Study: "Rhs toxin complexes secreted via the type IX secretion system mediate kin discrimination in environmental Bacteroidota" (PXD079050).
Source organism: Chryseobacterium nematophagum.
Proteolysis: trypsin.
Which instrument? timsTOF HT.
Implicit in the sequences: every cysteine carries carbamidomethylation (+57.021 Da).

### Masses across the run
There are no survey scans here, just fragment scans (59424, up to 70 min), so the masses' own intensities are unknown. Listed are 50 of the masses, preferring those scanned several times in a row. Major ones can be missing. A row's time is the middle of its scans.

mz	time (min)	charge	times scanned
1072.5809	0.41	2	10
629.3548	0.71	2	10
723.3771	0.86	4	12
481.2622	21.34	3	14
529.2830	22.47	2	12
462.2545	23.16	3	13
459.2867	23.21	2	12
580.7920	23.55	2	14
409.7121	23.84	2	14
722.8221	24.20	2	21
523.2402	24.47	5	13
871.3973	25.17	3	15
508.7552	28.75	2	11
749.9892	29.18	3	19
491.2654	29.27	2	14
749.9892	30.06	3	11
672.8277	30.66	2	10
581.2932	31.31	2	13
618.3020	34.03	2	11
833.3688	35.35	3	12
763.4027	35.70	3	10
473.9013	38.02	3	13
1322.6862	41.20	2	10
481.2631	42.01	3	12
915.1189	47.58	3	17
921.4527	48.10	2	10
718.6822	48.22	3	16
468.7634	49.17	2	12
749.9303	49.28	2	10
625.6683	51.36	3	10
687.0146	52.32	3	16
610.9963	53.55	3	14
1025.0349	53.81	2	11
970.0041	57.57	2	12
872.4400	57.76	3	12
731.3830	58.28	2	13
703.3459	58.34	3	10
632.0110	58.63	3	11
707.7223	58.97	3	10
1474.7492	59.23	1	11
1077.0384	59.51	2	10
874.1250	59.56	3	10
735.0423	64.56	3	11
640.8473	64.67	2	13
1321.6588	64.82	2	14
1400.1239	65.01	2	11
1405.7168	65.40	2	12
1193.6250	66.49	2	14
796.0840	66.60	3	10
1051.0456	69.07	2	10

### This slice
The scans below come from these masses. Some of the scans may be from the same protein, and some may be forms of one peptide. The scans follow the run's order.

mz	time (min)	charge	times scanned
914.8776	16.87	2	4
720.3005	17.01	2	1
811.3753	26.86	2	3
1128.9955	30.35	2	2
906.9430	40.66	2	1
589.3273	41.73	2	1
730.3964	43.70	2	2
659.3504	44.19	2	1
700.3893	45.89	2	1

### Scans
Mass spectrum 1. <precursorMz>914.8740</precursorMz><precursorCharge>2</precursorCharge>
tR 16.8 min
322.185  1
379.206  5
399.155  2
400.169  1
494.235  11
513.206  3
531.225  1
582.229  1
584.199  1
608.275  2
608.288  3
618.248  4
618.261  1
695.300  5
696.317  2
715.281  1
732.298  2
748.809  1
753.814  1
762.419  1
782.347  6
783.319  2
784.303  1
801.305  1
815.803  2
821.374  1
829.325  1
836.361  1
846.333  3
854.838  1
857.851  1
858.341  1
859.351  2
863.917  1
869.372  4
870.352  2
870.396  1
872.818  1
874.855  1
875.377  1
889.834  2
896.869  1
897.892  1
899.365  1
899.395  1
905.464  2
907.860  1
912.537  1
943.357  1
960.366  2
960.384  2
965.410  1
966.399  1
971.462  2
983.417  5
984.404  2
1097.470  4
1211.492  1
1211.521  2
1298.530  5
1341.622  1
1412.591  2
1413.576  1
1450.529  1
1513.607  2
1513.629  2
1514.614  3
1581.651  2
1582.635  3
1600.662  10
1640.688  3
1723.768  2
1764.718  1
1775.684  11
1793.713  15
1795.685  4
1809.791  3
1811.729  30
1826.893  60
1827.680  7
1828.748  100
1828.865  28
Peaks accounted for:
m/z 322.19: y2
m/z 379.21: y3
m/z 494.24: y4
m/z 608.28: y5
m/z 695.30: y6
m/z 782.35: y7
m/z 869.37: y8
m/z 983.42: y9
m/z 1097.47: y10
m/z 1211.49: y11
m/z 1298.53: y12
m/z 1412.59: y13
m/z 1513.63: y14
m/z 1600.66: y15
m/z 857.85: y16(2+)
m/z 531.23: b5
m/z 618.25: b6
m/z 732.30: b7
m/z 846.33: b8
m/z 960.38: b9
m/z 1450.53: b14
m/z 965.41: y9-H2O
m/z 966.40: y9-NH3
m/z 748.81: y14-NH3(2+)
m/z 1582.64: y15-H2O
m/z 399.16: b4-H2O
m/z 513.21: b5-H2O
m/z 943.36: b9-NH3
m/z 1828.75: parent
Proposed sequence: NNSTNSNNNSSSNN[Deamidated]GFR [confident, 99%]
From: Translation initiation factor IF-2 (D1632_09330, A0A3M7LAM7)

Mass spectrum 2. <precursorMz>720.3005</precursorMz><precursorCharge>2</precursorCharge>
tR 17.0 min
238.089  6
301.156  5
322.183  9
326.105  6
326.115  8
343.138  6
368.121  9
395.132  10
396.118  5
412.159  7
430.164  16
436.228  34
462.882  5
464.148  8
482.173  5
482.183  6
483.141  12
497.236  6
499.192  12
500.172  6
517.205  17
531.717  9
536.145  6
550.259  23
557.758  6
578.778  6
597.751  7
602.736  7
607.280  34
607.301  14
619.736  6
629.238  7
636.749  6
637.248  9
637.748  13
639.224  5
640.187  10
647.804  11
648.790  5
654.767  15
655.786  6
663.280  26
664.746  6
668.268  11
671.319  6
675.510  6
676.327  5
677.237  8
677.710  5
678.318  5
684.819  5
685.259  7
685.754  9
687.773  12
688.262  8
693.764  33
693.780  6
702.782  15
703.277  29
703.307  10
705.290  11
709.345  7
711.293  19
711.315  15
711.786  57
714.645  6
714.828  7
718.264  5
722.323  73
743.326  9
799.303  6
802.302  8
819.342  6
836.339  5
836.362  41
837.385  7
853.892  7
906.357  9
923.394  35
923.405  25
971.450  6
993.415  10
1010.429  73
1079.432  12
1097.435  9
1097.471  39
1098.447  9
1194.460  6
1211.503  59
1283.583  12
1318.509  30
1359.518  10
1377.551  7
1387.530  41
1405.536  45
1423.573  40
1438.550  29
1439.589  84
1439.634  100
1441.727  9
Peaks accounted for:
m/z 322.18: y2
m/z 436.23: y4
m/z 607.30: y6
m/z 722.32: y7
m/z 836.36: y8
m/z 923.39: y9
m/z 1010.43: y10
m/z 1097.47: y11
m/z 1211.50: y12
m/z 663.28: y13(2+)
m/z 343.14: b3
m/z 430.16: b4
m/z 517.21: b5
m/z 718.26: b7
m/z 705.29: y7-NH3
m/z 819.34: y8-NH3
m/z 906.36: y9-NH3
m/z 993.42: y10-NH3
m/z 1079.43: y11-H2O
m/z 1194.46: y12-NH3
m/z 597.75: y12-NH3(2+)
m/z 654.77: y13-NH3(2+)
m/z 326.11: b3-NH3
m/z 412.16: b4-H2O
m/z 499.19: b5-H2O
m/z 500.17: b5-NH3
m/z 711.29: parent-H2O(2+)
m/z 711.79: parent-NH3(2+)
m/z 1439.59: parent
Proposed sequence: NNNSSSNN[Deamidated]GNGGFR [fairly confident, 85%]; or NNNSSSNNGN[Deamidated]GGFR [doubtful, 10%]
From: Translation initiation factor IF-2 (D1632_09330, A0A3M7LAM7)

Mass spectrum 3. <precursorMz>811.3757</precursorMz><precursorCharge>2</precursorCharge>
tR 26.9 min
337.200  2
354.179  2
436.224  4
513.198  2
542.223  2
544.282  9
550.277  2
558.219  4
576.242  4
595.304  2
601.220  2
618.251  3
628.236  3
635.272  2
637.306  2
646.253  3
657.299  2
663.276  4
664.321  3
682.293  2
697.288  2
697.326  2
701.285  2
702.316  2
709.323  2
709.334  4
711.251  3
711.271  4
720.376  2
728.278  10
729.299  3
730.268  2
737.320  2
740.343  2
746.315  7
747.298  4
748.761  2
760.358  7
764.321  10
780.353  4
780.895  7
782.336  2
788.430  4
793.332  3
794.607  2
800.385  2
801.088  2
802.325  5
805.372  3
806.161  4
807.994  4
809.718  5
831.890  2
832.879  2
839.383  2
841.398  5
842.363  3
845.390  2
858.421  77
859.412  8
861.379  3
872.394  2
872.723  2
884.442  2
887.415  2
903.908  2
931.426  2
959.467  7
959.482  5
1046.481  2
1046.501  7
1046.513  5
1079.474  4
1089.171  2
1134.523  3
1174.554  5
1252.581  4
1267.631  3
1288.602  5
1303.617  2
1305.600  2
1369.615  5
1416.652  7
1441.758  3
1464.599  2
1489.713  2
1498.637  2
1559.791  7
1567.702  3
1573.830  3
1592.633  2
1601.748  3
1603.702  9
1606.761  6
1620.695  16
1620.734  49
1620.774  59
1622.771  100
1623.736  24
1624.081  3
Peaks accounted for:
m/z 436.22: y4
m/z 550.28: y5
m/z 664.32: y6
m/z 858.42: y8
m/z 959.47: y9
m/z 1046.50: y10
m/z 1174.55: y11
m/z 1288.60: y12
m/z 709.32: y13(2+)
m/z 576.24: b5
m/z 663.28: b6
m/z 764.32: b7
m/z 861.38: b8
m/z 841.40: y8-NH3
m/z 646.25: b6-NH3
m/z 746.32: b7-H2O
m/z 747.30: b7-NH3
Proposed sequence: GFENQSTPPNNGGFR [confident, 99%]
From: Translation initiation factor IF-2 (D1632_09330, A0A3M7LAM7)

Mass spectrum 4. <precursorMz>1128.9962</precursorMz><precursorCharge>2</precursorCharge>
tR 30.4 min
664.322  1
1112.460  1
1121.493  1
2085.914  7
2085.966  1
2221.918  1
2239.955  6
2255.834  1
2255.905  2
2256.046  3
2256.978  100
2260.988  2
Peaks accounted for:
m/z 664.32: y6
m/z 2085.91: y20
m/z 2256.98: parent
Proposed sequence: GNPSGGFQNNTNNSGFNNGGFR [tentative, 60%]
From: Translation initiation factor IF-2 (D1632_09330, A0A3M7LAM7), if the peptide is right

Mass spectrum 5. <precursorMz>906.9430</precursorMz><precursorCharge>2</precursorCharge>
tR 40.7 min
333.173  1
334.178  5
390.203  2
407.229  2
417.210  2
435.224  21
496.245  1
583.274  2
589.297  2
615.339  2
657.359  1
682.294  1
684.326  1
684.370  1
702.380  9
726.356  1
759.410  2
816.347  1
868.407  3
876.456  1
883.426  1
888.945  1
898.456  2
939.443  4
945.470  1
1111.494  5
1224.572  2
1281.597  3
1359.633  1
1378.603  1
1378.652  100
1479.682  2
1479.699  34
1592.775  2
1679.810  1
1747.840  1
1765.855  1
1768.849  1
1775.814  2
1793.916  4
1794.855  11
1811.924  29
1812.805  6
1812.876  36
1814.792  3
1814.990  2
Peaks accounted for:
m/z 333.17: y3
m/z 496.25: y4
m/z 583.27: y5
m/z 868.41: y8
m/z 939.44: y9
m/z 1111.49: y11
m/z 1224.57: y12
m/z 1281.60: y13
m/z 1378.65: y14
m/z 1479.70: y15
m/z 1592.78: y16
m/z 334.18: b3
m/z 435.22: b4
m/z 589.30: b6
m/z 702.38: b7
m/z 759.41: b8
m/z 945.47: b10
m/z 417.21: b4-H2O
m/z 684.37: b7-H2O
m/z 407.23: a4
m/z 1812.88: parent
Proposed sequence: GYITPGLGDAGDLSYGEK [confident, 99%]
From: Uracil phosphoribosyltransferase (D1632_05970, A0A3M7LDV5)

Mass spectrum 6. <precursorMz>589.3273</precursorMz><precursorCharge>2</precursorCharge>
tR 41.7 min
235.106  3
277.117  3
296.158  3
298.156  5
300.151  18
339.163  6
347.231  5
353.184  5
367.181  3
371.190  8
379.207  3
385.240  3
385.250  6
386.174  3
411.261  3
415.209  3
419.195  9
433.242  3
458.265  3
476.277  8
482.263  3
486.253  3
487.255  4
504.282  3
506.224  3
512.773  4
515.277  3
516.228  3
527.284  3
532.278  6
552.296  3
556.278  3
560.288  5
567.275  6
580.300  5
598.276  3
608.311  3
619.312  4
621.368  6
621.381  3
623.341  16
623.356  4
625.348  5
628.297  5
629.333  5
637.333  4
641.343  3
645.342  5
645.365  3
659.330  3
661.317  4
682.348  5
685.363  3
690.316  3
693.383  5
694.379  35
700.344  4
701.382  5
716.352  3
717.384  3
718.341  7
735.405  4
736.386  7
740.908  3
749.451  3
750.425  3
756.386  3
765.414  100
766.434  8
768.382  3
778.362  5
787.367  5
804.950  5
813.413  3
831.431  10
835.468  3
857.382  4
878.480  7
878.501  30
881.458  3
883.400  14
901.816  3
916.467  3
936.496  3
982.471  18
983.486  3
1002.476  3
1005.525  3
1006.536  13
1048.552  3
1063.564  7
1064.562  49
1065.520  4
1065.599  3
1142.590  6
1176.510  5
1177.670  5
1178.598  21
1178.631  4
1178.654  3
Peaks accounted for:
m/z 347.23: y3
m/z 476.28: y4
m/z 623.34: y5
m/z 694.38: y6
m/z 765.41: y7
m/z 878.50: y8
m/z 504.28: y9(2+)
m/z 1064.56: y10
m/z 300.15: b3
m/z 831.43: b8
m/z 458.27: y4-H2O
m/z 813.41: b8-H2O
m/z 277.12: internal FE
m/z 419.20: internal AAFE
Proposed sequence: IGEIAAFEISK [confident, 99%]
From: Uracil phosphoribosyltransferase (D1632_05970, A0A3M7LDV5)

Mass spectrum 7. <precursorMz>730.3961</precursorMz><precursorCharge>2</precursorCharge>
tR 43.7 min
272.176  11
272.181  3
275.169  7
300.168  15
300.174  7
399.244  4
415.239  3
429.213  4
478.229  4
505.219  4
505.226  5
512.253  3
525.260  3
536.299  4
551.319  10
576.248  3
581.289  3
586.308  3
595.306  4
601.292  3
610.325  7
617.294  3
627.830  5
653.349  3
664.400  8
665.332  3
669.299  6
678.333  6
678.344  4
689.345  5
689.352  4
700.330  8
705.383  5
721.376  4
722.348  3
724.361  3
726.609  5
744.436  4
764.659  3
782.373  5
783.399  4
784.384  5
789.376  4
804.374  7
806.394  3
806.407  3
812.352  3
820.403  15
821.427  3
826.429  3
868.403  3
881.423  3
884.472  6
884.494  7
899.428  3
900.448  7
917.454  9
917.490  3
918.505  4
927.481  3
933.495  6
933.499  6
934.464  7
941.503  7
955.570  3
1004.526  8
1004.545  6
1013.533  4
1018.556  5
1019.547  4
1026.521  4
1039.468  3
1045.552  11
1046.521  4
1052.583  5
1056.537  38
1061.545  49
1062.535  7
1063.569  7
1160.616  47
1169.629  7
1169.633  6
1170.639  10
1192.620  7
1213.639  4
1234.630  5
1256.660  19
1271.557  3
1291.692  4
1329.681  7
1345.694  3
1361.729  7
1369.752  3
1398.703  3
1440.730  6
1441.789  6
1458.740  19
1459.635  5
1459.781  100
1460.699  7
Peaks accounted for:
m/z 705.38: y6
m/z 820.40: y7
m/z 933.50: y8
m/z 1004.53: y9
m/z 1061.55: y10
m/z 1160.62: y11
m/z 300.17: b2
m/z 399.24: b3
m/z 1329.68: y12-NH3
m/z 665.33: y12-NH3(2+)
m/z 272.18: a2
m/z 721.38: parent-H2O(2+)
m/z 1459.78: parent
Proposed sequence: IWVGAIDEQLTSK [confident, 99%]
From: Uracil phosphoribosyltransferase (D1632_05970, A0A3M7LDV5)

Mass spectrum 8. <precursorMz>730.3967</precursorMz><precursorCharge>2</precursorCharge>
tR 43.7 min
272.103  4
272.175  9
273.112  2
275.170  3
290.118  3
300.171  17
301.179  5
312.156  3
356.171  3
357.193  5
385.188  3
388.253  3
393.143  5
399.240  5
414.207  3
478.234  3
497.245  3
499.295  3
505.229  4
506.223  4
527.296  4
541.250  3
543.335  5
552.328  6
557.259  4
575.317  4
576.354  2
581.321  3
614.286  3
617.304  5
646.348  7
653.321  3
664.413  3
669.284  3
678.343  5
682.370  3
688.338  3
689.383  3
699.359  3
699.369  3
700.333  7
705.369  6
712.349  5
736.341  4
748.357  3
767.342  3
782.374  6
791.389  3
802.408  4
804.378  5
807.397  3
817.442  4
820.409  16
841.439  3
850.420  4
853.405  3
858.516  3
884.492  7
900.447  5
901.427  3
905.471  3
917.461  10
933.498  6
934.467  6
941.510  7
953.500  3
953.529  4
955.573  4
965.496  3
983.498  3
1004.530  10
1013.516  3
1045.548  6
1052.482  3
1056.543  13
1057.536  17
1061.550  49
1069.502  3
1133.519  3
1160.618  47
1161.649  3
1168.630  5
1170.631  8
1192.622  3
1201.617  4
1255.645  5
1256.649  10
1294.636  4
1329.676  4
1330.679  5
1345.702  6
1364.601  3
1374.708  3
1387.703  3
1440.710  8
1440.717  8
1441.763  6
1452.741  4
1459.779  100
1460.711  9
The same precursor as scan 7 and at about the same time. The peaks in common include that scan's b2, b3, y6, y7, y8, y9, y10 and y11.
Peaks accounted for:
m/z 705.37: y6
m/z 820.41: y7
m/z 933.50: y8
m/z 1004.53: y9
m/z 1061.55: y10
m/z 1160.62: y11
m/z 300.17: b2
m/z 399.24: b3
m/z 527.30: b5
m/z 802.41: y7-H2O
m/z 1329.68: y12-NH3
m/z 272.18: a2
m/z 1459.78: parent
m/z 1330.68: y12-NH3+i
Proposed sequence: IWVGAIDEQLTSK [confident, 99%]
From: Uracil phosphoribosyltransferase (D1632_05970, A0A3M7LDV5)

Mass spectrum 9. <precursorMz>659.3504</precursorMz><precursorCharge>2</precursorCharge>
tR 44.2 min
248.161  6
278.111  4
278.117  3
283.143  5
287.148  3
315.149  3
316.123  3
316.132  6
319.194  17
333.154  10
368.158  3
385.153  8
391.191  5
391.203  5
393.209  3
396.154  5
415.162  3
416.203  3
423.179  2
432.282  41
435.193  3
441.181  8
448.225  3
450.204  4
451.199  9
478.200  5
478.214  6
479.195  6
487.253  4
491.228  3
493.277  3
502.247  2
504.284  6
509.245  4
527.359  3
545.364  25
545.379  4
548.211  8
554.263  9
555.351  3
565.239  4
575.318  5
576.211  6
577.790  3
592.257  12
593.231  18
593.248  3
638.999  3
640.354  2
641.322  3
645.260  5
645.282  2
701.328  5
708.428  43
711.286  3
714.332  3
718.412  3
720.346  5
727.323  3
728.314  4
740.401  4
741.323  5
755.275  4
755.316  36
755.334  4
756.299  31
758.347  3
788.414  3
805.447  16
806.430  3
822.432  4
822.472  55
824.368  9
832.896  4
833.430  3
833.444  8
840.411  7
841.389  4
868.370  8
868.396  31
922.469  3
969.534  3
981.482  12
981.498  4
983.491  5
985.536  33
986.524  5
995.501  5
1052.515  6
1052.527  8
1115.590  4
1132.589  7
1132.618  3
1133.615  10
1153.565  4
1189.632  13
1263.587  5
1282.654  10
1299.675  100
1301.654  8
Peaks accounted for:
m/z 248.16: y2
m/z 319.19: y3
m/z 432.28: y4
m/z 545.36: y5
m/z 708.43: y6
m/z 822.47: y7
m/z 985.54: y8
m/z 493.28: y8(2+)
m/z 1132.62: y9
m/z 1189.63: y10
m/z 333.15: b3
m/z 527.36: y5-H2O
m/z 805.45: y7-NH3
m/z 1115.59: y9-NH3
m/z 315.15: b3-H2O
m/z 316.13: b3-NH3
m/z 478.21: b4-H2O
m/z 479.20: b4-NH3
m/z 592.26: b5-H2O
m/z 593.23: b5-NH3
m/z 755.32: b6-H2O
m/z 756.30: b6-NH3
m/z 868.40: b7-H2O
m/z 981.48: b8-H2O
m/z 1052.52: b9-H2O
m/z 1153.57: b10-H2O
m/z 278.11: internal YN
m/z 368.16: internal GFY
m/z 504.28: internal NYIL
m/z 554.26: internal YNYI
Proposed sequence: QGFYNYILATK [confident, 99%]
From: DUF5103 domain-containing protein (D1631_16170, A0A3M7TIJ4)

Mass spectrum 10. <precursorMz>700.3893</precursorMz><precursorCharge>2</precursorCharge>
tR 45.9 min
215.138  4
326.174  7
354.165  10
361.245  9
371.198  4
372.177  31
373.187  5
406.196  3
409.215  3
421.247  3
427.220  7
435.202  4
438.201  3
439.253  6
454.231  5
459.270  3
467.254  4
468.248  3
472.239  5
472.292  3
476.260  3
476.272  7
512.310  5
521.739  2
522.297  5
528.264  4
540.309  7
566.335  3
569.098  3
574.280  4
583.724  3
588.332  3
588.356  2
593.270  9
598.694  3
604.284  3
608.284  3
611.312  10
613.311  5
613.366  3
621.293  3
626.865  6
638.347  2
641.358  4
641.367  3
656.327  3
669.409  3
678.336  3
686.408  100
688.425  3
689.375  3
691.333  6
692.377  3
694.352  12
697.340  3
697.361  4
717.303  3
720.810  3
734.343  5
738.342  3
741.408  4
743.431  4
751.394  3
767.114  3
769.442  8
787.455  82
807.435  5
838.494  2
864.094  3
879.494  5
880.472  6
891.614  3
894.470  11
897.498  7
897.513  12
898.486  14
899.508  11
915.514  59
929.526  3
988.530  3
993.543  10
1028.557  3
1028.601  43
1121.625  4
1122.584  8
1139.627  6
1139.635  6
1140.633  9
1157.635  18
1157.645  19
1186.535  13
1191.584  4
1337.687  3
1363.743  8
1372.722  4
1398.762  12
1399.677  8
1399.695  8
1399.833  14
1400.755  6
Peaks accounted for:
m/z 361.25: y3
m/z 476.27: y4
m/z 686.41: y6
m/z 787.46: y7
m/z 915.51: y8
m/z 1028.60: y9
m/z 1157.65: y10
m/z 372.18: b3
m/z 769.44: y7-H2O
m/z 897.50: y8-H2O
m/z 898.49: y8-NH3
m/z 1139.63: y10-H2O
m/z 626.87: y11-H2O(2+)
m/z 354.17: b3-H2O
m/z 467.25: b4-H2O
m/z 697.34: b6-NH3
m/z 215.14: a2
m/z 326.17: internal PLD
m/z 427.22: internal TPLD
m/z 472.24: internal EIQT
m/z 1140.63: y10-H2O+i
Proposed sequence: EIEIQTPLDTIK [confident, 99%]
From: Uracil phosphoribosyltransferase (D1632_05970, A0A3M7LDV5)
Another precursor seems to contribute: IYEVSLGELYGR, 2+, precursor 699.87. Ions: b3 406.20, y6 694.35, y7 807.44, y8 894.47, y9 993.54, y10 1122.58

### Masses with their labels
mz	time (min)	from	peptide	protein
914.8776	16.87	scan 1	NNSTNSNNNSSSNN[Deamidated]GFR	Translation initiation factor IF-2 (A0A3M7LAM7)
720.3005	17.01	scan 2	NNNSSSNN[Deamidated]GNGGFR (site uncertain)	Translation initiation factor IF-2 (A0A3M7LAM7)
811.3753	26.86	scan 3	GFENQSTPPNNGGFR	Translation initiation factor IF-2 (A0A3M7LAM7)
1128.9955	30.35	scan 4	GNPSGGFQNNTNNSGFNNGGFR (uncertain)	Translation initiation factor IF-2 (A0A3M7LAM7), if the peptide is right
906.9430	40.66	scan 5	GYITPGLGDAGDLSYGEK	Uracil phosphoribosyltransferase (A0A3M7LDV5)
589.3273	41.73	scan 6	IGEIAAFEISK	Uracil phosphoribosyltransferase (A0A3M7LDV5)
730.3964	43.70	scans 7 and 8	IWVGAIDEQLTSK	Uracil phosphoribosyltransferase (A0A3M7LDV5)
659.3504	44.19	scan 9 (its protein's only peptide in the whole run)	QGFYNYILATK	DUF5103 domain-containing protein (A0A3M7TIJ4) (rests on one peptide)
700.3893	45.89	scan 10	EIEIQTPLDTIK	Uracil phosphoribosyltransferase (A0A3M7LDV5)

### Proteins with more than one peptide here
- Scans 1, 2 and 3: 3 peptides of Translation initiation factor IF-2 (D1632_09330, A0A3M7LAM7). These scans cover residues 133-163 and 191-205 of its 239 residues. Scan 4 may belong here too.
- Scans 5, 6, 7, 8 and 10: 4 peptides of Uracil phosphoribosyltransferase (D1632_05970, A0A3M7LDV5). These scans cover residues 39-49, 55-66 and 184-214 of its 217 residues.